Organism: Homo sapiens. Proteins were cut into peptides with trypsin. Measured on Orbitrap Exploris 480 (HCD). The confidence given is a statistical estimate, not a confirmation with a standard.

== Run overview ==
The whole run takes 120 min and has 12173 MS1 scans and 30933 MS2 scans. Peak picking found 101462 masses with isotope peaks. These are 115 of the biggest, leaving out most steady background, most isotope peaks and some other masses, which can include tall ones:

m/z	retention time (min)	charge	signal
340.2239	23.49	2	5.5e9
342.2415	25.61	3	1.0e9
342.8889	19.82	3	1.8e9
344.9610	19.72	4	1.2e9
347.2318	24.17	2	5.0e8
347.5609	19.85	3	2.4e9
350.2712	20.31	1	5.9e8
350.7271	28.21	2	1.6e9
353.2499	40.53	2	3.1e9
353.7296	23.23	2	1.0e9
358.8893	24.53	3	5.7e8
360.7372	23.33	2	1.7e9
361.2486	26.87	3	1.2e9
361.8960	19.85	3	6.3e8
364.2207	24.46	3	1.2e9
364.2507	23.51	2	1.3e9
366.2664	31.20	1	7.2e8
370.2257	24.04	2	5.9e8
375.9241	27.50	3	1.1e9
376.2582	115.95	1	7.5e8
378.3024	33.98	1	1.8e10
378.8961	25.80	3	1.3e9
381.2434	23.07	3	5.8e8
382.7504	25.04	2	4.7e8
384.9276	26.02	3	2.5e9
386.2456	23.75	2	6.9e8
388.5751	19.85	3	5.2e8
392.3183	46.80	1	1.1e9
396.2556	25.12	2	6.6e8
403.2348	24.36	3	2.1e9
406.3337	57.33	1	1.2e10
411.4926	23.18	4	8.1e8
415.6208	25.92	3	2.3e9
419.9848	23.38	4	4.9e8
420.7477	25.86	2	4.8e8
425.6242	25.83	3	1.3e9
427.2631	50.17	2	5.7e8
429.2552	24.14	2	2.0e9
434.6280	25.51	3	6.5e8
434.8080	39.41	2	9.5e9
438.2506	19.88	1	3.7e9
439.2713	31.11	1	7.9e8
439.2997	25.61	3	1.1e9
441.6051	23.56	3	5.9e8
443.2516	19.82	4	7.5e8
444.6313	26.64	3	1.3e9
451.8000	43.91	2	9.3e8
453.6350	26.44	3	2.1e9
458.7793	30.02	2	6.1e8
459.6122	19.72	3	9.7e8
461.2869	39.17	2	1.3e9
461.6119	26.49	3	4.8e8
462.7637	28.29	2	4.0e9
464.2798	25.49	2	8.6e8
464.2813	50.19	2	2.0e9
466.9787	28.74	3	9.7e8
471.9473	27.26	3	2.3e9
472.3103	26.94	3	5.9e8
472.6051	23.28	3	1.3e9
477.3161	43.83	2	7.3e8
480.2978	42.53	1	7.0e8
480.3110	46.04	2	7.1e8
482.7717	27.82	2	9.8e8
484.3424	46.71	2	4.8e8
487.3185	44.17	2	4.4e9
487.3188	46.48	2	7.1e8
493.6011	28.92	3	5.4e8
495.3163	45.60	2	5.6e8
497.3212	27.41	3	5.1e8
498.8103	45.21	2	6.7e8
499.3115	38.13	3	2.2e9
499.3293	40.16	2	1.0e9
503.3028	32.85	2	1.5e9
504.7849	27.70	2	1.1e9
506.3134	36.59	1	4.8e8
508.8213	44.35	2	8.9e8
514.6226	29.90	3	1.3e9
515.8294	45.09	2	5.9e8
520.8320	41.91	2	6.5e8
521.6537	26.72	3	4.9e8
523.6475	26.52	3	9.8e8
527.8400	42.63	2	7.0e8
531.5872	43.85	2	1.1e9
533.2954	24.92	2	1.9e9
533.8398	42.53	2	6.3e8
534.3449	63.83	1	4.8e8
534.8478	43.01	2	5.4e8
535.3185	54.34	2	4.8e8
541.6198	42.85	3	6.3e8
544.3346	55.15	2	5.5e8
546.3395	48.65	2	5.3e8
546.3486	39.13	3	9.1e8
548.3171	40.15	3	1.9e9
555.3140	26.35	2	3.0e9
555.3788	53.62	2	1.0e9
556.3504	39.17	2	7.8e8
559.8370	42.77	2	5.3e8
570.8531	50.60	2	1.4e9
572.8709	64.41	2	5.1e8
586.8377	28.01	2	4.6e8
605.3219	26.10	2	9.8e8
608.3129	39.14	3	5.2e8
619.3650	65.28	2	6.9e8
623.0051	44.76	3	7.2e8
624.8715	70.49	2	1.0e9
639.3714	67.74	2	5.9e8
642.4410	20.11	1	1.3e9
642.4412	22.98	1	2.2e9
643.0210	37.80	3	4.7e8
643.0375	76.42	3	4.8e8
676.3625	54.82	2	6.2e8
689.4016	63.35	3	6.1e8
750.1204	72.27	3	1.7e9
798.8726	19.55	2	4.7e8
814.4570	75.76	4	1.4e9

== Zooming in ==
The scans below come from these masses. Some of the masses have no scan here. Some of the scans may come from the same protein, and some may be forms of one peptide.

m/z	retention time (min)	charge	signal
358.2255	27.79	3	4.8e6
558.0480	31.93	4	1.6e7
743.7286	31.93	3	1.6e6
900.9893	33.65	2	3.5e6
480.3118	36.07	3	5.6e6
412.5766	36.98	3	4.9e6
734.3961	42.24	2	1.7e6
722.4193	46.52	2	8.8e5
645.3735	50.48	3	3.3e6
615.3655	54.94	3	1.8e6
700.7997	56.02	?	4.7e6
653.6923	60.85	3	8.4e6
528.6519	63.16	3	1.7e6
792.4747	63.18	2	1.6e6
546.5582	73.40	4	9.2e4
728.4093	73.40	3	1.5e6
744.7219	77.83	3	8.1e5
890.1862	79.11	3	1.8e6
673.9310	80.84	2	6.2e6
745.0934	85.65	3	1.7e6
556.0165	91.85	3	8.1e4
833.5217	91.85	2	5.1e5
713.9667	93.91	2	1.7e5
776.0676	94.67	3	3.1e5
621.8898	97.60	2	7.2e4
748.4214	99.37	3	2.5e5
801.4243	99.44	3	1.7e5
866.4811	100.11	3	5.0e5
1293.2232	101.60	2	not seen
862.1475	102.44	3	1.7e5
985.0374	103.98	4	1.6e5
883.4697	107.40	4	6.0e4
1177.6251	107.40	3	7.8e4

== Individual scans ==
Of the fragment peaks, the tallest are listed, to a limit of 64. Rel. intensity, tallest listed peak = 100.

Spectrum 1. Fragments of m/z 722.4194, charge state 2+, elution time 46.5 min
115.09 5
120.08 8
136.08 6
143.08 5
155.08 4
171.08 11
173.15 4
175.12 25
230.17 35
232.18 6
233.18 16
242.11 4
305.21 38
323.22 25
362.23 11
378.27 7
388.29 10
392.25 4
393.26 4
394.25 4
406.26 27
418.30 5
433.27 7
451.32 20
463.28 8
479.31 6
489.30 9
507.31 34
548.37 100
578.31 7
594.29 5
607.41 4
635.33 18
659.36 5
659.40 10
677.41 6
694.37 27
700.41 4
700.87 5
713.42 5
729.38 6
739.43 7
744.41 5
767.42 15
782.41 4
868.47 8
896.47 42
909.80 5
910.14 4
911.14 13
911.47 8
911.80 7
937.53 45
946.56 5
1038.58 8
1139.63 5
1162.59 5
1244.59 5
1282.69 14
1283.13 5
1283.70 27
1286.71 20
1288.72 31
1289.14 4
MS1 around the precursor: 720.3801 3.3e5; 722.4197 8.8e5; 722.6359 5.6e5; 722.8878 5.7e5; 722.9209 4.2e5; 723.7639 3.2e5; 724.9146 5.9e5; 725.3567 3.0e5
Putative IDs:
1) [TMTpro]-TTPYEPK[TMTpro] [very high, 98%]
From: Dihydropyrimidine dehydrogenase [NADP(+)] (DPYD, Q12882)
Fragment ions: [(136.08, "imm. Y"), (305.21, "whole tag"), (378.27, "a1"), (406.26, "b1"), (451.32, "y1"), (479.31, "a2"), (489.30, "b2-H2O"), (507.31, "b2"), (548.37, "y2"), (659.40, "y3-H2O"), (677.41, "y3"), (713.42, "precursor-H2O++"), (739.43, "a4"), (767.42, "b4"), (868.47, "a5"), (896.47, "b5"), (937.53, "y5"), (1038.58, "y6")]

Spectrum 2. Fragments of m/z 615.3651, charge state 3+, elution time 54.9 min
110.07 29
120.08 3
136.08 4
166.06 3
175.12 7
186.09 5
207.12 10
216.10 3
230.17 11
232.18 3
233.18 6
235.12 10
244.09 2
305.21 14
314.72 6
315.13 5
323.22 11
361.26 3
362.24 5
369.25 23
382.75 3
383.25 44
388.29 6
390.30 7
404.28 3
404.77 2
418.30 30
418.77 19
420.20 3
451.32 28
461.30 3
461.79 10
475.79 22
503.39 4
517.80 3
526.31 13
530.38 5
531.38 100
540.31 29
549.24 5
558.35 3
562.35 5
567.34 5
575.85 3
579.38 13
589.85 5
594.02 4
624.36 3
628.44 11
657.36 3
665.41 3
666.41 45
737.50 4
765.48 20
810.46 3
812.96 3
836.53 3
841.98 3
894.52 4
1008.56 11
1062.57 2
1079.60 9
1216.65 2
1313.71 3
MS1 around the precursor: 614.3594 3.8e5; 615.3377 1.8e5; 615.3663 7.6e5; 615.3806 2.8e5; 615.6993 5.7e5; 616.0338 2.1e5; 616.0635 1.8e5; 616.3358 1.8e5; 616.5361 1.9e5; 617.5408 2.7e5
Putative IDs:
1) [TMTpro]-LLPHANEVSQK[TMTpro] [very high, 99%]
From: Apolipoprotein A-IV (APOA4, P06727)
Fragment ions: [(110.07, "imm. H"), (186.09, "int AN"), (207.12, "int PH-CO"), (216.10, "int SQ"), (235.12, "int PH"), (244.09, "int NE"), (305.21, "whole tag"), (315.13, "int ANE"), (383.25, "b4++"), (390.30, "a1"), (418.30, "b1"), (418.77, "b5++"), (420.20, "int PHAN"), (451.32, "y1"), (475.79, "b6++"), (503.39, "a2"), (531.38, "b2"), (540.31, "b7++"), (549.24, "int PHANE"), (562.35, "y2-NH3"), (579.38, "y2"), (589.85, "b8++"), (624.36, "b9-H2O++"), (628.44, "b3"), (657.36, "y9++"), (666.41, "y3"), (836.53, "b5"), (894.52, "y5"), (1008.56, "y6"), (1216.65, "y8"), (1313.71, "y9")]

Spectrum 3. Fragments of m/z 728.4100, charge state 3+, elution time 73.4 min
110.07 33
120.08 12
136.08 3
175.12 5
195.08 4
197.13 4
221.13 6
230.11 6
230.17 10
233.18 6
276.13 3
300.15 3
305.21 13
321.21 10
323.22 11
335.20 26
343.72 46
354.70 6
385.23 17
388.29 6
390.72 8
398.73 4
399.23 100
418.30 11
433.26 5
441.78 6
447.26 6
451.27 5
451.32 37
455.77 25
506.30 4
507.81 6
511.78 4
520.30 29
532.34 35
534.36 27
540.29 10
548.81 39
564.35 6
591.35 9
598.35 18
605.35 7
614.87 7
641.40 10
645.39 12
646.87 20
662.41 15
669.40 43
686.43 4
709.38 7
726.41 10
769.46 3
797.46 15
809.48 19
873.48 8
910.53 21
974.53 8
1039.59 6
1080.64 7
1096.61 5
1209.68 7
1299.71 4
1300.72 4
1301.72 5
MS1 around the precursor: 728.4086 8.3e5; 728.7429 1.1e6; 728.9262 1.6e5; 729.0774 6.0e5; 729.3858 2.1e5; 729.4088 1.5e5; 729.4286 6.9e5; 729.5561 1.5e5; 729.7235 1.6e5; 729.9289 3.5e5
Putative IDs:
1) [TMTpro]-LNHQLEGLTFQM[Oxidation]K[TMTpro] [very high, 99%]
From: Apolipoprotein A-IV (APOA4, P06727)
Fragment ions: [(110.07, "imm. H"), (120.08, "imm. F"), (276.13, "int FQ"), (300.15, "int LEG"), (305.21, "whole tag"), (335.20, "b3++"), (390.72, "b4-NH3++"), (399.23, "b4++"), (418.30, "b1"), (447.26, "b5-NH3++"), (451.32, "y1"), (455.77, "b5++"), (511.78, "b6-NH3++"), (520.30, "b6++"), (532.34, "b2"), (534.36, "y2-CH4SO"), (540.29, "b7-NH3++"), (548.81, "b7++"), (598.35, "y2"), (605.35, "b8++"), (641.40, "a3"), (646.87, "b9-H2O++"), (662.41, "y3-CH4SO"), (669.40, "b3"), (709.38, "y3-NH3"), (726.41, "y3"), (769.46, "a4"), (797.46, "b4"), (809.48, "y4-CH4SO"), (873.48, "y4"), (910.53, "y5-CH4SO"), (974.53, "y5"), (1039.59, "b6"), (1080.64, "y7-CH4SO"), (1096.61, "b7"), (1209.68, "b8")]

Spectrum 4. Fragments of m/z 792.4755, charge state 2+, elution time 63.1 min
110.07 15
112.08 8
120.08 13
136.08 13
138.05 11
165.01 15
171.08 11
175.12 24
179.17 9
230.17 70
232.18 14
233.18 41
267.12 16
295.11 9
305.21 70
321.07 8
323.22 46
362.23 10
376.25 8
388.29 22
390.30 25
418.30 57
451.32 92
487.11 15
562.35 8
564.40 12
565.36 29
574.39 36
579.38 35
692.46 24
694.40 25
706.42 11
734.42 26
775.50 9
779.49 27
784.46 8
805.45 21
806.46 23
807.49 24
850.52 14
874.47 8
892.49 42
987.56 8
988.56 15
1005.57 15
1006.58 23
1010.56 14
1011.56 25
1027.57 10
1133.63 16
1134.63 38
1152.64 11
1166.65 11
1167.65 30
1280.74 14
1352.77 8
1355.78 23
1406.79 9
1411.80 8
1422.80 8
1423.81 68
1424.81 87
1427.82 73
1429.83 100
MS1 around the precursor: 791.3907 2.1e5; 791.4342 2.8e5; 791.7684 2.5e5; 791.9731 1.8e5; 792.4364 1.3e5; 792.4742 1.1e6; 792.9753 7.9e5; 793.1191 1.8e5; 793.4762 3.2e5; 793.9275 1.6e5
Putative IDs:
1) [TMTpro]-LRC[Carbamidomethyl]ASIQK[TMTpro] [high, 90%]
From: Albumin (ALB, P02769, Bos taurus), a common contaminant
Fragment ions: [(305.21, "whole tag"), (390.30, "a1"), (418.30, "b1"), (451.32, "y1"), (562.35, "y2-NH3"), (574.39, "b2"), (579.38, "y2"), (692.46, "y3"), (706.42, "a3"), (734.42, "b3"), (779.49, "y4"), (805.45, "b4"), (850.52, "y5"), (874.47, "b5-H2O"), (892.49, "b5"), (987.56, "b6-H2O"), (988.56, "b6-NH3"), (1005.57, "b6"), (1010.56, "y6"), (1133.63, "b7"), (1166.65, "y7")]

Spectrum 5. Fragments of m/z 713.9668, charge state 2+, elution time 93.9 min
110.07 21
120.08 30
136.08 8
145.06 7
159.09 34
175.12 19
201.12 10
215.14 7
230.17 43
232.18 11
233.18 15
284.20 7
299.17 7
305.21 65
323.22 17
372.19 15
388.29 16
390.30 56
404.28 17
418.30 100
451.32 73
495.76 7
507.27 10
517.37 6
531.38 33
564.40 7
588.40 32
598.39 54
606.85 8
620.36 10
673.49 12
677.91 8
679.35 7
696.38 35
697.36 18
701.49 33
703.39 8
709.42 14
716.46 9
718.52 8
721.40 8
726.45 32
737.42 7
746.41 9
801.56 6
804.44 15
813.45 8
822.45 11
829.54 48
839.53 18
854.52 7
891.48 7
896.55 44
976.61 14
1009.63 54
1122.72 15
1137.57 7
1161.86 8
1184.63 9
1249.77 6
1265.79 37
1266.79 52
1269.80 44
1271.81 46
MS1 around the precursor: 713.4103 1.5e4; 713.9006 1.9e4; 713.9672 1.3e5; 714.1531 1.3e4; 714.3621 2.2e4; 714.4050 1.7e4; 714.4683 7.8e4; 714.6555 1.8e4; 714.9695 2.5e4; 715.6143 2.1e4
Putative IDs:
1) [TMTpro]-ILGLQFK[TMTpro] [very high, 99%]
From: Neutrophil cytosol factor 2 (NCF2, P19878)
Fragment ions: [(120.08, "imm. F"), (284.20, "int LGL"), (299.17, "int GLQ"), (305.21, "whole tag"), (390.30, "a1"), (418.30, "b1"), (451.32, "y1"), (531.38, "b2"), (588.40, "b3"), (598.39, "y2"), (673.49, "a4"), (701.49, "b4"), (709.42, "y3-NH3"), (726.45, "y3"), (801.56, "a5"), (829.54, "b5"), (839.53, "y4"), (896.55, "y5"), (976.61, "b6"), (1009.63, "y6")]

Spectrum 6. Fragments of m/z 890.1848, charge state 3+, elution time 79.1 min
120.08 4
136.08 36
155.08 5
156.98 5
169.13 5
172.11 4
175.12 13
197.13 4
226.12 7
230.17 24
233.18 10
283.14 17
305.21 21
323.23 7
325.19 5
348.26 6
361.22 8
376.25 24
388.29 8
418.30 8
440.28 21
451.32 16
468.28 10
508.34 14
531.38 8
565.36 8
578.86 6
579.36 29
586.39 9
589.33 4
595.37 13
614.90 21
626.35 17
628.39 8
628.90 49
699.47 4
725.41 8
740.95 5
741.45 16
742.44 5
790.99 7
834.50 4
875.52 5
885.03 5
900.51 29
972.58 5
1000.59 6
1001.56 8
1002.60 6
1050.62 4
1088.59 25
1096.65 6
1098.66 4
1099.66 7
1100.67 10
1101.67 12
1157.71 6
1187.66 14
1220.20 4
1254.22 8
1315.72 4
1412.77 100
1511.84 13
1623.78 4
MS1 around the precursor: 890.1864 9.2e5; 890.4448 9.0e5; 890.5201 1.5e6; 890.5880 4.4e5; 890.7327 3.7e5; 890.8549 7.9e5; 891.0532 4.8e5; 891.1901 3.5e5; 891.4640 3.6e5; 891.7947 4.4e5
Putative IDs:
1) [TMTpro]-YTRK[TMTpro]VPQVSTPTLVEVSR [high, 90%]
From: Albumin (ALB, P02769, Bos taurus), a common contaminant
Fragment ions: [(136.08, "imm. Y"), (169.13, "int VP-CO"), (172.11, "y3-H2O++"), (175.12, "y1"), (197.13, "int VP"), (226.12, "int PQ"), (305.21, "whole tag"), (325.19, "int VPQ"), (361.22, "y3"), (440.28, "a1"), (468.28, "b1"), (579.36, "b4++"), (589.33, "y5"), (628.90, "b5++"), (725.41, "b3"), (741.45, "b7++"), (790.99, "b8++"), (834.50, "b9++"), (885.03, "b10++"), (900.51, "y8"), (972.58, "y15++"), (1001.56, "y9"), (1050.62, "y16++"), (1088.59, "y10"), (1157.71, "b4"), (1187.66, "y11"), (1315.72, "y12"), (1412.77, "y13"), (1511.84, "y14")]

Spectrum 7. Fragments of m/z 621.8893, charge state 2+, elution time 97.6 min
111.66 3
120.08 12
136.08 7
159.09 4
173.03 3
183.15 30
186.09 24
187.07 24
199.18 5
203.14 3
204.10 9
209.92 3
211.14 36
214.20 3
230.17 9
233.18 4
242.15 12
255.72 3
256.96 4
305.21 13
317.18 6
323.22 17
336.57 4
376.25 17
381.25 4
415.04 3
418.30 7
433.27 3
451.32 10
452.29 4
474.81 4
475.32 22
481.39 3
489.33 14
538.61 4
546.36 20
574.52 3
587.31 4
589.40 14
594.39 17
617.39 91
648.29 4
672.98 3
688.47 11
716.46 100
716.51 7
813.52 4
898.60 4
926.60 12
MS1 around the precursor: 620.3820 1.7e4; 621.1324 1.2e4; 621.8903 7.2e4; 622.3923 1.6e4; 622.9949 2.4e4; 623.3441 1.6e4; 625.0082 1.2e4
Putative IDs:
1) [TMTpro]-AIGAVPLIQG [very high, 99%]
From: Cathepsin D (CTSD, P07339)
Fragment ions: [(183.15, "int PL-CO"), (186.09, "y2-H2O"), (187.07, "y2-NH3"), (204.10, "y2"), (211.14, "int PL"), (242.15, "int IQ"), (305.21, "whole tag"), (317.18, "y3"), (376.25, "b1"), (452.29, "int PLIQ"), (489.33, "b2"), (546.36, "b3"), (589.40, "a4"), (617.39, "b4"), (688.47, "a5"), (716.46, "b5"), (813.52, "b6"), (898.60, "a7"), (926.60, "b7")]

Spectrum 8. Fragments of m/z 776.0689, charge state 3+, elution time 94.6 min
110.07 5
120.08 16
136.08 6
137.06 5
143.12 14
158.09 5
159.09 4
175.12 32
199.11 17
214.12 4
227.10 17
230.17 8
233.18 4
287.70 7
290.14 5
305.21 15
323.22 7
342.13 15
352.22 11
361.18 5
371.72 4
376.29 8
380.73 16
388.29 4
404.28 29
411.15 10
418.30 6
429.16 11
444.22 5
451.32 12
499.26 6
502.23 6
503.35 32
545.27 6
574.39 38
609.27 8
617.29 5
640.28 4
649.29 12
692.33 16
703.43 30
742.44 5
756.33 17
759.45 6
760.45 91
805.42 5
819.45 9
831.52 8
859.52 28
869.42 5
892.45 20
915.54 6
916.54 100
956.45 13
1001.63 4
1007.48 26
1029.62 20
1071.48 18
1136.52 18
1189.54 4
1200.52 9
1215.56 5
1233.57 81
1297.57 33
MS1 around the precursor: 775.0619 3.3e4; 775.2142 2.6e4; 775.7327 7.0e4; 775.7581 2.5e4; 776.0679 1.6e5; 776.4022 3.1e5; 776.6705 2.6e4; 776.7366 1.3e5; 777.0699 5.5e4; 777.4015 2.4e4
Putative IDs:
1) [TMTpro]-VVAQ[Deamidated]GVGIPEDSIFTM[Oxidation]ADR [very high, 99%]
From: Protein AMBP (AMBP, P02760)
Fragment ions: [(120.08, "imm. F"), (137.06, "y2-NH3++"), (158.09, "y1-NH3"), (175.12, "y1"), (199.11, "int PE-CO"), (214.12, "int GVG"), (227.10, "int PE"), (290.14, "y2"), (305.21, "whole tag"), (342.13, "int PED"), (361.18, "y3"), (376.29, "a1"), (404.28, "b1"), (429.16, "int PEDS"), (444.22, "y4-CH4SO"), (503.35, "b2"), (545.27, "y5-CH4SO"), (574.39, "b3"), (609.27, "y5"), (617.29, "y11-CH4SO++"), (640.28, "y11-H2O++"), (649.29, "y11++"), (692.33, "y6-CH4SO"), (703.43, "b4"), (742.44, "b5-H2O"), (756.33, "y6"), (760.45, "b5"), (805.42, "y7-CH4SO"), (831.52, "a6"), (859.52, "b6"), (869.42, "y7"), (892.45, "y8-CH4SO"), (916.54, "b7"), (956.45, "y8"), (1001.63, "a8"), (1007.48, "y9-CH4SO"), (1029.62, "b8"), (1071.48, "y9"), (1136.52, "y10-CH4SO"), (1200.52, "y10"), (1233.57, "y11-CH4SO"), (1297.57, "y11")]

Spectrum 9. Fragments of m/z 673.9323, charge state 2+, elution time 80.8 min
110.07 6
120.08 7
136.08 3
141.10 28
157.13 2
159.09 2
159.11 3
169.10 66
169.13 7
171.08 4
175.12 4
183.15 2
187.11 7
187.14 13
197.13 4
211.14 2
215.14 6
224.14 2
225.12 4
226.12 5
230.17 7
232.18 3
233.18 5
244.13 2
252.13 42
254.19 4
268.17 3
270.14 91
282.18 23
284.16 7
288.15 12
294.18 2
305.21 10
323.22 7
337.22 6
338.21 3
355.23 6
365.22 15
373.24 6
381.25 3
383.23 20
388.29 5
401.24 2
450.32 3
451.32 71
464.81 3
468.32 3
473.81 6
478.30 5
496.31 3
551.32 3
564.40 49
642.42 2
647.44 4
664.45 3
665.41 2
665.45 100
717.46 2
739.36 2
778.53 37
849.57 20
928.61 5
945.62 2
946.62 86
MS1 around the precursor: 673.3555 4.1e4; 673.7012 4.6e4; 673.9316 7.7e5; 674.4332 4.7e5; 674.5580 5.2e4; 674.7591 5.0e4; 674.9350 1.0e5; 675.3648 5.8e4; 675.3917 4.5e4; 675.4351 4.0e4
Putative IDs:
1) VSTLPAITLK[TMTpro] [very high, 99%]
From: Cathepsin D (CTSD, P07339)
Fragment ions: [(159.11, "a2"), (169.10, "b2-H2O"), (183.15, "int LP-CO"), (187.11, "b2"), (187.14, "int TL-CO"), (197.13, "int TL-H2O"), (211.14, "int LP"), (215.14, "int TL"), (270.14, "b3-H2O"), (282.18, "int LPA"), (288.15, "b3"), (305.21, "whole tag"), (373.24, "a4"), (383.23, "b4-H2O"), (401.24, "b4"), (451.32, "y1"), (464.81, "y6-H2O++"), (473.81, "y6++"), (496.31, "int PAITL"), (551.32, "b6-H2O"), (564.40, "y2"), (647.44, "y3-H2O"), (665.41, "precursor-NH3++"), (665.45, "y3"), (778.53, "y4"), (849.57, "y5"), (928.61, "y6-H2O"), (946.62, "y6")]

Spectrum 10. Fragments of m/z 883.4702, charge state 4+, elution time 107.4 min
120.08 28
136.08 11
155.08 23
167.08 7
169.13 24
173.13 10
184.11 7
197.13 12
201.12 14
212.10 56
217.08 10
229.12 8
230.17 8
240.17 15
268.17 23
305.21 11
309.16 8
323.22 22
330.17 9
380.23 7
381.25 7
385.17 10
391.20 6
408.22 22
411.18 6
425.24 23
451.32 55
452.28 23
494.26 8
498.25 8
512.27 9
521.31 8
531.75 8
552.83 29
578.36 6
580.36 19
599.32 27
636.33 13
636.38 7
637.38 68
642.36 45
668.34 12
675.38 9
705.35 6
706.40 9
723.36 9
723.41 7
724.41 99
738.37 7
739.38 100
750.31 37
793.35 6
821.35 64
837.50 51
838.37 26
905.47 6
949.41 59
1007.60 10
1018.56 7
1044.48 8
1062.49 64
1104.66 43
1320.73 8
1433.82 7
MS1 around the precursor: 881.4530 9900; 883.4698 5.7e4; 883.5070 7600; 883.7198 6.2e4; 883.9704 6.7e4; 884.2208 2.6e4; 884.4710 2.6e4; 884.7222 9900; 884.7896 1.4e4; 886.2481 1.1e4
Putative IDs:
1) [TMTpro]-FM[Oxidation]C[Trioxidation]AQLPNPVLDSISIIDTPGILSGEK[TMTpro] [high, 90%]
From: EH domain-containing protein 1 (EHD1, Q9H4M9)
Fragment ions: [(120.08, "imm. F"), (155.08, "int PG"), (169.13, "int PV-CO"), (173.13, "int SI-CO"), (184.11, "int PN-CO"), (197.13, "int PV"), (201.12, "int SI"), (212.10, "int PN"), (217.08, "int DT"), (229.12, "int LD"), (268.17, "int PGI"), (305.21, "whole tag"), (309.16, "int PNP"), (330.17, "int IDT"), (381.25, "int PGIL"), (408.22, "int PNPV"), (425.24, "int PVLD"), (451.32, "y1"), (452.28, "b1"), (512.27, "int PVLDS"), (521.31, "int PNPVL"), (552.83, "y8++"), (580.36, "y2"), (599.32, "b2"), (636.33, "int PNPVLD"), (637.38, "y3"), (706.40, "y4-H2O"), (724.41, "y4"), (750.31, "b3"), (793.35, "a4"), (821.35, "b4"), (837.50, "y5"), (949.41, "b5"), (1007.60, "y7"), (1044.48, "b6-H2O"), (1062.49, "b6"), (1104.66, "y8"), (1320.73, "y10"), (1433.82, "y11")]

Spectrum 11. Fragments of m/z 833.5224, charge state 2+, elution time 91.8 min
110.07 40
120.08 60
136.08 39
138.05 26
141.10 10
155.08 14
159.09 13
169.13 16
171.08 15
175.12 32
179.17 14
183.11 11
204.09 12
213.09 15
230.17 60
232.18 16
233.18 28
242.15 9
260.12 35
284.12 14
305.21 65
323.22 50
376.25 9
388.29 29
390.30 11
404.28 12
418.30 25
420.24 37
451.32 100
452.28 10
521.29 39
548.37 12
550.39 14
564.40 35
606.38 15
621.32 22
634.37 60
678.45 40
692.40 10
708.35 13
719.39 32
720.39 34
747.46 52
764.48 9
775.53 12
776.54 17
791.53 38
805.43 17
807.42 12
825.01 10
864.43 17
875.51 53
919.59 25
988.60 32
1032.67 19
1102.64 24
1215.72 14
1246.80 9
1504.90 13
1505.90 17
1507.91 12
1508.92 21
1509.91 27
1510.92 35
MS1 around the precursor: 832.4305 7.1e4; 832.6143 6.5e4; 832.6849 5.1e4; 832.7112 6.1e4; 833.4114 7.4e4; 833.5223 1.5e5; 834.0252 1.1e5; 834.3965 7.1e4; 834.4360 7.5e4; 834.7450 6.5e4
Putative IDs:
1) [TMTpro]-DTILQLNLK[TMTpro] [very high, 99%]
From: Guanine nucleotide-binding protein subunit alpha-11 (GNA11, P29992) (or a close relative)
Fragment ions: [(305.21, "whole tag"), (420.24, "b1"), (451.32, "y1"), (521.29, "b2"), (564.40, "y2"), (606.38, "a3"), (634.37, "b3"), (678.45, "y3"), (747.46, "b4"), (791.53, "y4"), (825.01, "precursor-NH3++"), (875.51, "b5"), (919.59, "y5"), (988.60, "b6"), (1032.67, "y6"), (1102.64, "b7"), (1215.72, "b8"), (1246.80, "y8")]

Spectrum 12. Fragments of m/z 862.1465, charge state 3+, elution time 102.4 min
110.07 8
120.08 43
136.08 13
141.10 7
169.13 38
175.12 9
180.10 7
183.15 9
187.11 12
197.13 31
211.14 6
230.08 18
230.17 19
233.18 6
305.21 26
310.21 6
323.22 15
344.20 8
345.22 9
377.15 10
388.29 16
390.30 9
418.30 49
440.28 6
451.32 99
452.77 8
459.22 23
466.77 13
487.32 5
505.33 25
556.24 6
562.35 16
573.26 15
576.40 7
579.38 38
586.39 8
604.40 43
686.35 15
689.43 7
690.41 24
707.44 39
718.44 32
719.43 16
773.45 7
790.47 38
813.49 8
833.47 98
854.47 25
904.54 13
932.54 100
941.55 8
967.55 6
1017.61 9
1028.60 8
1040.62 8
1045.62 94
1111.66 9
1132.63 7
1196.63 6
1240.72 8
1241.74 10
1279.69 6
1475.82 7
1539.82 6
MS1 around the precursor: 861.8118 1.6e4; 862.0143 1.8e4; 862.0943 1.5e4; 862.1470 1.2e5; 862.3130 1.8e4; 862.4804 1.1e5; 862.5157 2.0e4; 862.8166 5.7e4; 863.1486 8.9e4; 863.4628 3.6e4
Putative IDs:
1) [TMTpro]-ISVNN[Deamidated]VLPVFDNLM[Oxidation]QQK[TMTpro] [low, 60%]
2) [TMTpro]-ISVN[Deamidated]NVLPVFDNLM[Oxidation]QQK[TMTpro] [very low, 35%]
From: Cathepsin D (CTSD, P07339)
Fragment ions, assuming the first: [(120.08, "imm. F"), (169.13, "int PV-CO"), (183.15, "int LP-CO"), (187.11, "int SV"), (197.13, "int PV"), (211.14, "int LP"), (230.08, "int NN[Deamidated]"), (305.21, "whole tag"), (310.21, "int VLP"), (344.20, "int PVF"), (377.15, "int FDN"), (390.30, "a1"), (418.30, "b1"), (451.32, "y1"), (459.22, "int PVFD"), (487.32, "b2-H2O"), (505.33, "b2"), (562.35, "y2-NH3"), (573.26, "int PVFDN"), (576.40, "a3"), (579.38, "y2"), (586.39, "b3-H2O"), (604.40, "b3"), (686.35, "int PVFDNL"), (689.43, "y3-H2O"), (690.41, "y3-NH3"), (707.44, "y3"), (718.44, "b4"), (790.47, "y4-CH4SO"), (833.47, "b5"), (854.47, "y4"), (904.54, "a6"), (932.54, "b6"), (967.55, "y5"), (1028.60, "b7-NH3"), (1045.62, "b7"), (1132.63, "y7-CH4SO"), (1196.63, "y7"), (1241.74, "b9"), (1279.69, "y8-CH4SO"), (1475.82, "y10-CH4SO"), (1539.82, "y10")]

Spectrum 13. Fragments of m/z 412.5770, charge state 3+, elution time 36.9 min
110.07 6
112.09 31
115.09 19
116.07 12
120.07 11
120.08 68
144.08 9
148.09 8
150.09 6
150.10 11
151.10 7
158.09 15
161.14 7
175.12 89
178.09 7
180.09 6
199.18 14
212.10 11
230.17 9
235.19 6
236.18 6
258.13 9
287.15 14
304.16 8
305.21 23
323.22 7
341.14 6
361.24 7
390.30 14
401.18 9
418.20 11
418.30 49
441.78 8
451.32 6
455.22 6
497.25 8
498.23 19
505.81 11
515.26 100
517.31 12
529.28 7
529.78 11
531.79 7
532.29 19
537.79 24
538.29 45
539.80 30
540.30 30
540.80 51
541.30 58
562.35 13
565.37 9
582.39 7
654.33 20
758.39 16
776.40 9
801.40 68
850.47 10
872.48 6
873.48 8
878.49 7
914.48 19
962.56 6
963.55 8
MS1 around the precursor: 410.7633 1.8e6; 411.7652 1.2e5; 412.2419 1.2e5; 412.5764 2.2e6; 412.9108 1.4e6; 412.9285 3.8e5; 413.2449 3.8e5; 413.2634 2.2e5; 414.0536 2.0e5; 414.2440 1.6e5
Putative IDs:
1) [TMTpro]-LFRPNER [very high, 99%]
From: Neutrophil cytosol factor 2 (NCF2, P19878)
Fragment ions: [(112.09, "imm. R-NH3"), (120.08, "imm. F"), (158.09, "y1-NH3"), (175.12, "y1"), (212.10, "int PN"), (258.13, "y4++"), (304.16, "y2"), (305.21, "whole tag"), (341.14, "int PNE"), (361.24, "b3++"), (390.30, "a1"), (401.18, "y3-NH3"), (418.20, "y3"), (418.30, "b1"), (497.25, "y4-H2O"), (498.23, "y4-NH3"), (515.26, "y4"), (565.37, "b2"), (654.33, "y5-NH3"), (801.40, "y6-NH3")]

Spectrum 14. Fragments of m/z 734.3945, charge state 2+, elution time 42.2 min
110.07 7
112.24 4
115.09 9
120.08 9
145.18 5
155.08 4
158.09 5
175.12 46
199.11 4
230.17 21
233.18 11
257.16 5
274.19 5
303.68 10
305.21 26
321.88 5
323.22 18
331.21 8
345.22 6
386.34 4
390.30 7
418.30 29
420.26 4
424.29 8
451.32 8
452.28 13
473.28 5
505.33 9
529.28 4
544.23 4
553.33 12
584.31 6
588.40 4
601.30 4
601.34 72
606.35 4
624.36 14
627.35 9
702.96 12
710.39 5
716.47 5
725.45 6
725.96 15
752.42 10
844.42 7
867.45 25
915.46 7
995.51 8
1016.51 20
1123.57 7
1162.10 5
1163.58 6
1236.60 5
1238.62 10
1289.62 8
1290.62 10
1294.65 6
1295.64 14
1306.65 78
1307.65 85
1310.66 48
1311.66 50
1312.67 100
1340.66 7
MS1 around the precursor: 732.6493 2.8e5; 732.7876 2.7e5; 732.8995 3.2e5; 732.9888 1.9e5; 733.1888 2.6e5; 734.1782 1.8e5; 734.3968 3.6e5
Putative IDs:
1) [TMTpro]-FTAQDQQAVR [very high, 99%]
From: GTPase IMAP family member 1 (GIMAP1, Q8WWP7)
Fragment ions: [(120.08, "imm. F"), (158.09, "y1-NH3"), (175.12, "y1"), (257.16, "y2-NH3"), (274.19, "y2"), (305.21, "whole tag"), (345.22, "y3"), (424.29, "a1"), (452.28, "b1"), (473.28, "y4"), (553.33, "b2"), (584.31, "y5-NH3"), (601.34, "y5"), (606.35, "b3-H2O"), (624.36, "b3"), (752.42, "b4"), (844.42, "y7"), (867.45, "b5"), (915.46, "y8"), (995.51, "b6"), (1016.51, "y9"), (1123.57, "b7")]

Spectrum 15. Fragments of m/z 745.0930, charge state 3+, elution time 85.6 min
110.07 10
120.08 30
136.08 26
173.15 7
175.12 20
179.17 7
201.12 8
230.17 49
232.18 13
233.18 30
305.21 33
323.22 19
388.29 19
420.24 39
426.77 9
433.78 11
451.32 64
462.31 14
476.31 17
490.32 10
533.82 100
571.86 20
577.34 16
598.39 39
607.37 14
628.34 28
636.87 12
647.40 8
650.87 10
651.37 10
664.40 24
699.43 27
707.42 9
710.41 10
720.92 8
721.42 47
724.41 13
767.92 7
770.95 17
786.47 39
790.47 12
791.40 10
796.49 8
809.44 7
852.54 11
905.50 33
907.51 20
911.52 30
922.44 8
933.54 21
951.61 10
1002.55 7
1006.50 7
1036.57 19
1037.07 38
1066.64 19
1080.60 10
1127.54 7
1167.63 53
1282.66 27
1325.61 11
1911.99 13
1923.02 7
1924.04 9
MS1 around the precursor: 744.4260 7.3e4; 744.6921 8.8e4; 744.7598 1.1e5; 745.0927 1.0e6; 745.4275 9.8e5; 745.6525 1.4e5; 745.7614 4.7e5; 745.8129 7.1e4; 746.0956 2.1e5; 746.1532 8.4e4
Putative IDs:
1) [TMTpro]-DK[TMTpro]VN[Deamidated]SFFSTFK[TMTpro] [very high, 99%]
From: Apolipoprotein A-IV (APOA4, P06727)
Fragment ions: [(120.08, "imm. F"), (305.21, "whole tag"), (420.24, "b1"), (426.77, "b2++"), (451.32, "y1"), (476.31, "b3++"), (533.82, "b4++"), (577.34, "b5++"), (598.39, "y2"), (647.40, "int K[TMTpro]VN[Deamidated]"), (650.87, "b6++"), (651.37, "b6++ M+1"), (699.43, "y3"), (724.41, "b7++"), (767.92, "b8++"), (786.47, "y4"), (809.44, "b9-H2O++"), (852.54, "b2"), (933.54, "y5"), (951.61, "b3"), (1066.64, "b4"), (1080.60, "y6"), (1167.63, "y7"), (1282.66, "y8")]

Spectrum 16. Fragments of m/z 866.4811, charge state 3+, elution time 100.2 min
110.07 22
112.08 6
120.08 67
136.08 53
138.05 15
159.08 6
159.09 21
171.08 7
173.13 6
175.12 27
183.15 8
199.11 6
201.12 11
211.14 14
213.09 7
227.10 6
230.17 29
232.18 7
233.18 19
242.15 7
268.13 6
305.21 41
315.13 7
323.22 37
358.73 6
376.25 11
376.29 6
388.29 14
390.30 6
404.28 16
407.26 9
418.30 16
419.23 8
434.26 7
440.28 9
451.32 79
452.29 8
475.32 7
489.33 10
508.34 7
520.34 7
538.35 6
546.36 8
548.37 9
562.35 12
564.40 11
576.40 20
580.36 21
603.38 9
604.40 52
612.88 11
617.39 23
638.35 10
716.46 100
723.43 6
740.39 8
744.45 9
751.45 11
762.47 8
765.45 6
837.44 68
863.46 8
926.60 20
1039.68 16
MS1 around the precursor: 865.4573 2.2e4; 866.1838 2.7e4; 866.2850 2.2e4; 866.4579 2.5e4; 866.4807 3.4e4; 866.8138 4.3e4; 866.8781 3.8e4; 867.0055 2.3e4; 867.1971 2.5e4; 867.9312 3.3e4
Compared with scan 7, the neutral mass is about 1354.66 Da heavier. Shared peaks include that scan's b1, b2, b3, b4, b5 and b7.
Putative IDs:
1) [TMTpro]-AIGAVPLIQGEYMIPC[Carbamidomethyl]EK[TMTpro] [very high, 99%]
From: Cathepsin D (CTSD, P07339)
Fragment ions: [(136.08, "imm. Y"), (242.15, "int IGA"), (305.21, "whole tag"), (315.13, "int QGE"), (376.25, "b1"), (419.23, "y4++"), (451.32, "y1"), (452.29, "int PLIQ"), (489.33, "b2"), (546.36, "b3"), (562.35, "y2-H2O"), (580.36, "y2"), (617.39, "b4"), (638.35, "int PLIQGE"), (716.46, "b5"), (740.39, "y3"), (837.44, "y4"), (926.60, "b7"), (1039.68, "b8")]

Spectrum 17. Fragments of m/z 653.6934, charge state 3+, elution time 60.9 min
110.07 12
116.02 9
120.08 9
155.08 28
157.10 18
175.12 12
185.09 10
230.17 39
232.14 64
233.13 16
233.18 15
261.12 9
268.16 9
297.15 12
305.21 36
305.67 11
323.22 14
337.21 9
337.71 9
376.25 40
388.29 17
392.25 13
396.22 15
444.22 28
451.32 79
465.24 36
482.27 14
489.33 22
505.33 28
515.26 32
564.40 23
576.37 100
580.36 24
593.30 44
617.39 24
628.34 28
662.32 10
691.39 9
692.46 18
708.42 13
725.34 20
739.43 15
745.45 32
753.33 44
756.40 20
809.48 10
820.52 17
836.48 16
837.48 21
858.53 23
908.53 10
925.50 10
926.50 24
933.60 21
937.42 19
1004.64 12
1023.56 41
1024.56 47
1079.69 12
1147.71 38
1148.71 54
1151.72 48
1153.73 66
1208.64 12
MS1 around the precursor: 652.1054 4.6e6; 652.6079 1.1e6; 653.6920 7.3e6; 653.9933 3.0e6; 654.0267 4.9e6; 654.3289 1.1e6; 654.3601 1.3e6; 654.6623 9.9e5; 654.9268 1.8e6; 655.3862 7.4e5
Putative IDs:
1) [TMTpro]-SLAPYAQDTQEK[TMTpro] [very high, 99%]
From: Apolipoprotein A-IV (APOA4, P06727)
Fragment ions: [(305.21, "whole tag"), (392.25, "b1"), (451.32, "y1"), (505.33, "b2"), (576.37, "b3"), (580.36, "y2"), (691.39, "y3-NH3"), (708.42, "y3"), (836.48, "b5")]

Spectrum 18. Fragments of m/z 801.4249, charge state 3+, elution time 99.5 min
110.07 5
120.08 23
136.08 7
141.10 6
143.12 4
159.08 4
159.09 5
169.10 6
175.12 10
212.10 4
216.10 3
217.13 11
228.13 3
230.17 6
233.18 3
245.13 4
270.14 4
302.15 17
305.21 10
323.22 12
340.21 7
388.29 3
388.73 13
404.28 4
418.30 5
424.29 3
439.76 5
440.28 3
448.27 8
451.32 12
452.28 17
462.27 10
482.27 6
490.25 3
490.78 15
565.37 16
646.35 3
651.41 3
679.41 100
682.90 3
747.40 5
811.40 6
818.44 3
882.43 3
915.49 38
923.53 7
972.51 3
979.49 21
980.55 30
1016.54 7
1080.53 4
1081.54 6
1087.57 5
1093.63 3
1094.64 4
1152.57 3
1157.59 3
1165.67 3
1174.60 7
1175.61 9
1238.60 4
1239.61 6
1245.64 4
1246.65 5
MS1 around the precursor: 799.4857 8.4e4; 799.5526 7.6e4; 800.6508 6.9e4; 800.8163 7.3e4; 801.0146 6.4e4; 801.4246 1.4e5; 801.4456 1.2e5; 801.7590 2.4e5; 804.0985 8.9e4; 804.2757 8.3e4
Putative IDs:
1) [TMTpro]-FINPFGLASATPATSTSM[Oxidation]IR [very high, 99%]
From: Dihydropyrimidine dehydrogenase [NADP(+)] (DPYD, Q12882)
Fragment ions: [(120.08, "imm. F"), (141.10, "int PA-CO"), (159.08, "int AS"), (169.10, "int PA"), (175.12, "y1"), (212.10, "int NP"), (217.13, "int PF-CO"), (228.13, "int IN"), (245.13, "int PF"), (270.14, "int ATP"), (302.15, "int PFG"), (305.21, "whole tag"), (424.29, "a1"), (452.28, "b1"), (490.25, "y9++"), (565.37, "b2"), (646.35, "y6-CH4SO"), (651.41, "a3"), (679.41, "b3"), (747.40, "y7-CH4SO"), (811.40, "y7"), (818.44, "y8-CH4SO"), (882.43, "y8"), (915.49, "y9-CH4SO"), (923.53, "b5"), (979.49, "y9"), (980.55, "b6"), (1016.54, "y10-CH4SO"), (1080.53, "y10"), (1087.57, "y11-CH4SO"), (1093.63, "b7"), (1094.64, "b7 M+1"), (1174.60, "y12-CH4SO"), (1175.61, "y12-CH4SO M+1"), (1238.60, "y12"), (1239.61, "y12 M+1"), (1245.64, "y13-CH4SO"), (1246.65, "y13-CH4SO M+1")]

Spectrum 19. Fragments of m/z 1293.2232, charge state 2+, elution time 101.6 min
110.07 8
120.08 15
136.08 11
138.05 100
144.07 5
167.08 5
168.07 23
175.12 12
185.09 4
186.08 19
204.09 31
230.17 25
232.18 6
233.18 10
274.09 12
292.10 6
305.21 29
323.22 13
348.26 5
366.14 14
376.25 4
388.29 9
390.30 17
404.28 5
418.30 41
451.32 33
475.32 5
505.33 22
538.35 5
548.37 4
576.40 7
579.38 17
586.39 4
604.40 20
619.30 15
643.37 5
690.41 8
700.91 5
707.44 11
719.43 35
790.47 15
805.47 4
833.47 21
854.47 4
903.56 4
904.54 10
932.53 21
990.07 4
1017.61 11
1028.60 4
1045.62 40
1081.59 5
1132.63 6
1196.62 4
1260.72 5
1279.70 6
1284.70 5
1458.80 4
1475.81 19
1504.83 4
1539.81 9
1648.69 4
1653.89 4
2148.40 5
Putative IDs:
1) [TMTpro]-ISVN[Deamidated]NVLPVFDNLM[Oxidation]QQK[TMTpro] via the M+1 peak [high, 90%]
From: Cathepsin D (CTSD, P07339)
Fragment ions: [(120.08, "imm. F"), (305.21, "whole tag"), (390.30, "a1"), (418.30, "b1"), (451.32, "y1"), (505.33, "b2"), (576.40, "a3"), (579.38, "y2"), (586.39, "b3-H2O"), (604.40, "b3"), (690.41, "y3-NH3"), (707.44, "y3"), (719.43, "b4"), (790.47, "y4-CH4SO"), (805.47, "a5"), (833.47, "b5"), (854.47, "y4"), (903.56, "y5-CH4SO"), (904.54, "a6"), (932.53, "b6"), (1017.61, "y6-CH4SO"), (1028.60, "b7-NH3"), (1045.62, "b7"), (1081.59, "y6"), (1132.63, "y7-CH4SO"), (1196.62, "y7"), (1260.72, "precursor-CH4SO++"), (1279.70, "y8-CH4SO"), (1475.81, "y10-CH4SO"), (1539.81, "y10")]

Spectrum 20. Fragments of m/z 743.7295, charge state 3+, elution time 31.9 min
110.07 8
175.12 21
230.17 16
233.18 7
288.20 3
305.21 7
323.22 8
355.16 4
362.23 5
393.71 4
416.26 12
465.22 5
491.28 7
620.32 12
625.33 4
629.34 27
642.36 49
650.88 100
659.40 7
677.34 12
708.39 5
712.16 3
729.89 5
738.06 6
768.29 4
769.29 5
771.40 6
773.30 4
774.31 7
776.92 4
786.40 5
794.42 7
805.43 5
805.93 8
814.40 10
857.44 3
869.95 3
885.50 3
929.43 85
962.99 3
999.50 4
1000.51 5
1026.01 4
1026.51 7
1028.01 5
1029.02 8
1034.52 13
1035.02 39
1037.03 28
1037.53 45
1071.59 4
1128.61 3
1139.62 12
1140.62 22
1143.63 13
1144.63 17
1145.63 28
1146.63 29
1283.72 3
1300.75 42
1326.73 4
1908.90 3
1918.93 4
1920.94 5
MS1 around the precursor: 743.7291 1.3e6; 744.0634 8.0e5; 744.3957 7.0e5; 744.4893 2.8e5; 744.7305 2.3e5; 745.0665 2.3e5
Putative IDs:
1) [TMTpro]-GEEGHDPK[TMTpro]EPEQLR [very high, 99%]
From: Heterogeneous nuclear ribonucleoprotein A3 (HNRNPA3, P51991)
Fragment ions: [(110.07, "imm. H"), (175.12, "y1"), (288.20, "y2"), (305.21, "whole tag"), (355.16, "int PEQ"), (362.23, "b1"), (416.26, "y3"), (465.22, "b6++"), (491.28, "b2"), (620.32, "b3"), (625.33, "y5-NH3"), (642.36, "y5"), (650.88, "y8++"), (659.40, "int PK[TMTpro]E"), (677.34, "b4"), (708.39, "y9++"), (729.89, "b8++"), (738.06, "precursor-NH3+++"), (771.40, "y6"), (776.92, "y10++"), (786.40, "a5"), (794.42, "b9++"), (805.43, "y11++"), (805.93, "y11++ M+1"), (814.40, "b5"), (869.95, "y12++"), (885.50, "int PK[TMTpro]EPE"), (929.43, "b6"), (1283.72, "y8-NH3"), (1300.75, "y8")]

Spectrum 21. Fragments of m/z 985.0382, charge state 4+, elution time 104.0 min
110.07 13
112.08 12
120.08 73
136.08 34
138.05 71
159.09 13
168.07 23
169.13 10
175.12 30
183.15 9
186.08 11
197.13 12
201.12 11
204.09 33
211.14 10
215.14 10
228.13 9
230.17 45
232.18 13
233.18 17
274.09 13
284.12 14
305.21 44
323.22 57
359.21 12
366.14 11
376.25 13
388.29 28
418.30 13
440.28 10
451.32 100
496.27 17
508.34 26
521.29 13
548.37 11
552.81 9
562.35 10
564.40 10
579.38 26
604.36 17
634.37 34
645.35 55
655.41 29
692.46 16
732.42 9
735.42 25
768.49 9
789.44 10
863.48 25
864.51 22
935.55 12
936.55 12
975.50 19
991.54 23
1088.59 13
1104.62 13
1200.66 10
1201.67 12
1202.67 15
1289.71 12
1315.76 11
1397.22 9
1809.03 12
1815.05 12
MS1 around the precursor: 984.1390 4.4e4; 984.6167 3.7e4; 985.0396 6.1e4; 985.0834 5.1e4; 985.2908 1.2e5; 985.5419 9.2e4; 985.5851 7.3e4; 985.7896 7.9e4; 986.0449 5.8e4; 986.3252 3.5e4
Putative IDs:
1) [TMTpro]-SELTQQLNALFQDK[TMTpro]LGEVN[Deamidated]TYAGDLQK[TMTpro] [moderate, 70%]
2) [TMTpro]-SELTQQLNALFQ[Deamidated]DK[TMTpro]LGEVNTYAGDLQK[TMTpro] [very low, 15%]
3) [TMTpro]-SELTQQLNALFQDK[TMTpro]LGEVNTYAGDLQK[TMTpro] via the M+1 peak [very low, 5%]
From: Apolipoprotein A-IV (APOA4, P06727)
Fragment ions, assuming the first: [(120.08, "imm. F"), (136.08, "imm. Y"), (305.21, "whole tag"), (451.32, "y1"), (521.29, "b2"), (562.35, "y2-NH3"), (579.38, "y2"), (634.37, "b3"), (692.46, "y3"), (735.42, "b4"), (863.48, "b5"), (864.51, "y5"), (935.55, "y6"), (936.55, "y6 M+1"), (991.54, "b6"), (1104.62, "b7"), (1200.66, "b8-H2O"), (1289.71, "b9")]

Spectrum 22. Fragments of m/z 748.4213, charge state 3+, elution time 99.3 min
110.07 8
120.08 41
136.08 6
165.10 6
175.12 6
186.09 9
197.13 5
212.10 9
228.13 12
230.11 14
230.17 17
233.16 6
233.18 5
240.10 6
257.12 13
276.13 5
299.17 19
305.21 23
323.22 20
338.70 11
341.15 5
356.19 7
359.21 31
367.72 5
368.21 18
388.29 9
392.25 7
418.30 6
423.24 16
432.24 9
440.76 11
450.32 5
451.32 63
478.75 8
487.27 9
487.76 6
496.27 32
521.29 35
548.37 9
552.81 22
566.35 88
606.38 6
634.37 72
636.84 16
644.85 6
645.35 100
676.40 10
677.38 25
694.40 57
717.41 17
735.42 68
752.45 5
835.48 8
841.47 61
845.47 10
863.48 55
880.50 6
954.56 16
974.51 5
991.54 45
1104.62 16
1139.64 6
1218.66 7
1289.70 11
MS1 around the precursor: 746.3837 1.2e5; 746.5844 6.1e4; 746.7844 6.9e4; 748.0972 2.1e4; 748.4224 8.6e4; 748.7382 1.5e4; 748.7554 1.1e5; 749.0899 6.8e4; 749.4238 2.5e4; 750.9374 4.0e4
Putative IDs:
1) [TMTpro]-SELTQQLNALFQDK[TMTpro] [very high, 99%]
From: Apolipoprotein A-IV (APOA4, P06727)
Fragment ions: [(120.08, "imm. F"), (186.09, "int NA"), (212.10, "int TQ-H2O"), (228.13, "int LN"), (230.11, "int TQ"), (257.12, "int QQ"), (276.13, "int FQ"), (299.17, "int LNA"), (305.21, "whole tag"), (338.70, "y3-H2O++"), (356.19, "int QLN"), (392.25, "b1"), (451.32, "y1"), (521.29, "b2"), (566.35, "y2"), (606.38, "a3"), (634.37, "b3"), (676.40, "y3-H2O"), (677.38, "y3-NH3"), (694.40, "y3"), (717.41, "b4-H2O"), (735.42, "b4"), (835.48, "a5"), (841.47, "y4"), (845.47, "b5-H2O"), (863.48, "b5"), (954.56, "y5"), (974.51, "b6-NH3"), (991.54, "b6"), (1104.62, "b7"), (1139.64, "y7"), (1218.66, "b8"), (1289.70, "b9")]

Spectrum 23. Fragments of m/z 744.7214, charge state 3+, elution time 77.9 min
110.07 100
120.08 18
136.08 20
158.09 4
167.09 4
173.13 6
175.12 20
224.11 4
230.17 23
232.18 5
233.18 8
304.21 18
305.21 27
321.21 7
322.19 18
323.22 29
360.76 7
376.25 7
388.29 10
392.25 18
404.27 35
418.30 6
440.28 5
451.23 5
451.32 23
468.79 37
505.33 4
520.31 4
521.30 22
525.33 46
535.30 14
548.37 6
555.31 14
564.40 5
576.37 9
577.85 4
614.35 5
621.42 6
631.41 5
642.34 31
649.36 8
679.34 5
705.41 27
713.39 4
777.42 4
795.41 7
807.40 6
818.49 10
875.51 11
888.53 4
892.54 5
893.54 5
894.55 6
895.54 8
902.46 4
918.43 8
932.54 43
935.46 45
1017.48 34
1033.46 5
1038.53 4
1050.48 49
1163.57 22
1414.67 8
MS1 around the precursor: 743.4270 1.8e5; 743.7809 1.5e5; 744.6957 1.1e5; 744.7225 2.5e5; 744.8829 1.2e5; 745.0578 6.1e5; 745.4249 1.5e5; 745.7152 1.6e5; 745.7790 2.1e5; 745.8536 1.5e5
Putative IDs:
1) [TMTpro]-SLAELGGHLDQQVEEFR [very high, 99%]
From: Apolipoprotein A-IV (APOA4, P06727)
Fragment ions: [(110.07, "imm. H"), (120.08, "imm. F"), (158.09, "y1-NH3"), (175.12, "y1"), (305.21, "whole tag"), (322.19, "y2"), (392.25, "b1"), (451.23, "y3"), (505.33, "b2"), (535.30, "b8++"), (548.37, "a3"), (576.37, "b3"), (649.36, "b10++"), (679.34, "y5"), (705.41, "b4"), (713.39, "b11++"), (777.42, "b12++"), (807.40, "y6"), (818.49, "b5"), (875.51, "b6"), (918.43, "y7-NH3"), (932.54, "b7"), (935.46, "y7"), (1033.46, "y8-NH3"), (1050.48, "y8"), (1163.57, "y9"), (1414.67, "y12")]

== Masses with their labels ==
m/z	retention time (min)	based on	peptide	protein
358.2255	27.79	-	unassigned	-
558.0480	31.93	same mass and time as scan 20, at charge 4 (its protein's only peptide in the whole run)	[TMTpro]-GEEGHDPK[TMTpro]EPEQLR	HNRNPA3 (rests on one peptide)
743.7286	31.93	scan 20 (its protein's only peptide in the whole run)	[TMTpro]-GEEGHDPK[TMTpro]EPEQLR	HNRNPA3 (rests on one peptide)
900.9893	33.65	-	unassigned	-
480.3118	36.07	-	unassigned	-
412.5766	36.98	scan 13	[TMTpro]-LFRPNER	NCF2
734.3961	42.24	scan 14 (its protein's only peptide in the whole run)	[TMTpro]-FTAQDQQAVR	GIMAP1 (rests on one peptide)
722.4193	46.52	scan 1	[TMTpro]-TTPYEPK[TMTpro]	DPYD
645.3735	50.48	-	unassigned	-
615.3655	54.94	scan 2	[TMTpro]-LLPHANEVSQK[TMTpro]	APOA4
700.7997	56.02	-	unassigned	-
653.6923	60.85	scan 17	[TMTpro]-SLAPYAQDTQEK[TMTpro]	APOA4
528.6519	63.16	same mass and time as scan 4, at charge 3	[TMTpro]-LRC[Carbamidomethyl]ASIQK[TMTpro]	ALB of Bos taurus, a contaminant
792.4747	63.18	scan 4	[TMTpro]-LRC[Carbamidomethyl]ASIQK[TMTpro]	ALB of Bos taurus, a contaminant
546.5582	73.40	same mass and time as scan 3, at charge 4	[TMTpro]-LNHQLEGLTFQM[Oxidation]K[TMTpro]	APOA4
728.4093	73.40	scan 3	[TMTpro]-LNHQLEGLTFQM[Oxidation]K[TMTpro]	APOA4
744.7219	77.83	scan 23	[TMTpro]-SLAELGGHLDQQVEEFR	APOA4
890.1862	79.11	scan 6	[TMTpro]-YTRK[TMTpro]VPQVSTPTLVEVSR	ALB of Bos taurus, a contaminant
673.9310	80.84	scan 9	VSTLPAITLK[TMTpro]	CTSD
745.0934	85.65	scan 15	[TMTpro]-DK[TMTpro]VN[Deamidated]SFFSTFK[TMTpro]	APOA4
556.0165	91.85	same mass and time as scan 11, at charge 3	[TMTpro]-DTILQLNLK[TMTpro]	GNA11 (or a close relative)
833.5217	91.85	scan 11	[TMTpro]-DTILQLNLK[TMTpro]	GNA11 (or a close relative)
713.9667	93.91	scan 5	[TMTpro]-ILGLQFK[TMTpro]	NCF2
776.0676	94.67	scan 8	[TMTpro]-VVAQ[Deamidated]GVGIPEDSIFTM[Oxidation]ADR	AMBP
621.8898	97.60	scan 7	[TMTpro]-AIGAVPLIQG	CTSD
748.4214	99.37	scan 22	[TMTpro]-SELTQQLNALFQDK[TMTpro]	APOA4
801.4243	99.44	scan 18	[TMTpro]-FINPFGLASATPATSTSM[Oxidation]IR	DPYD
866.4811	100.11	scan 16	[TMTpro]-AIGAVPLIQGEYMIPC[Carbamidomethyl]EK[TMTpro]	CTSD
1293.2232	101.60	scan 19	[TMTpro]-ISVN[Deamidated]NVLPVFDNLM[Oxidation]QQK[TMTpro] via the M+1 peak	CTSD
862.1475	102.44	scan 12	[TMTpro]-ISVNN[Deamidated]VLPVFDNLM[Oxidation]QQK[TMTpro] (site uncertain)	CTSD
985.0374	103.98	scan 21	[TMTpro]-SELTQQLNALFQDK[TMTpro]LGEVN[Deamidated]TYAGDLQK[TMTpro] (uncertain)	APOA4
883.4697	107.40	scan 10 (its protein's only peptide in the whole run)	[TMTpro]-FM[Oxidation]C[Trioxidation]AQLPNPVLDSISIIDTPGILSGEK[TMTpro]	EHD1 (rests on one peptide)
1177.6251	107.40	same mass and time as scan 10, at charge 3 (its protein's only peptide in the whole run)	[TMTpro]-FM[Oxidation]C[Trioxidation]AQLPNPVLDSISIIDTPGILSGEK[TMTpro]	EHD1 (rests on one peptide)

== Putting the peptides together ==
- Scans 1 and 18: 2 peptides of Dihydropyrimidine dehydrogenase [NADP(+)] (DPYD, Q12882). These scans cover residues 542-561 and 1008-1014 of its 1025 residues.
- Scans 2, 3, 15, 17, 21, 22 and 23: 7 peptides of Apolipoprotein A-IV (APOA4, P06727). These scans cover residues 52-78, 113-123, 222-246, 288-304 and 349-359 of its 396 residues.
- Scans 4 and 6: 2 peptides of Albumin (ALB, P02769, Bos taurus), a common contaminant. These scans cover residues 221-228 and 434-451 of its 607 residues.
- Scans 5 and 13: 2 peptides of Neutrophil cytosol factor 2 (NCF2, P19878). These scans cover residues 111-117 and 182-188 of its 526 residues.
- Scans 7, 9, 12, 16 and 19: 4 peptides of Cathepsin D (CTSD, P07339). These scans cover residues 206-222 and 314-341 of its 412 residues.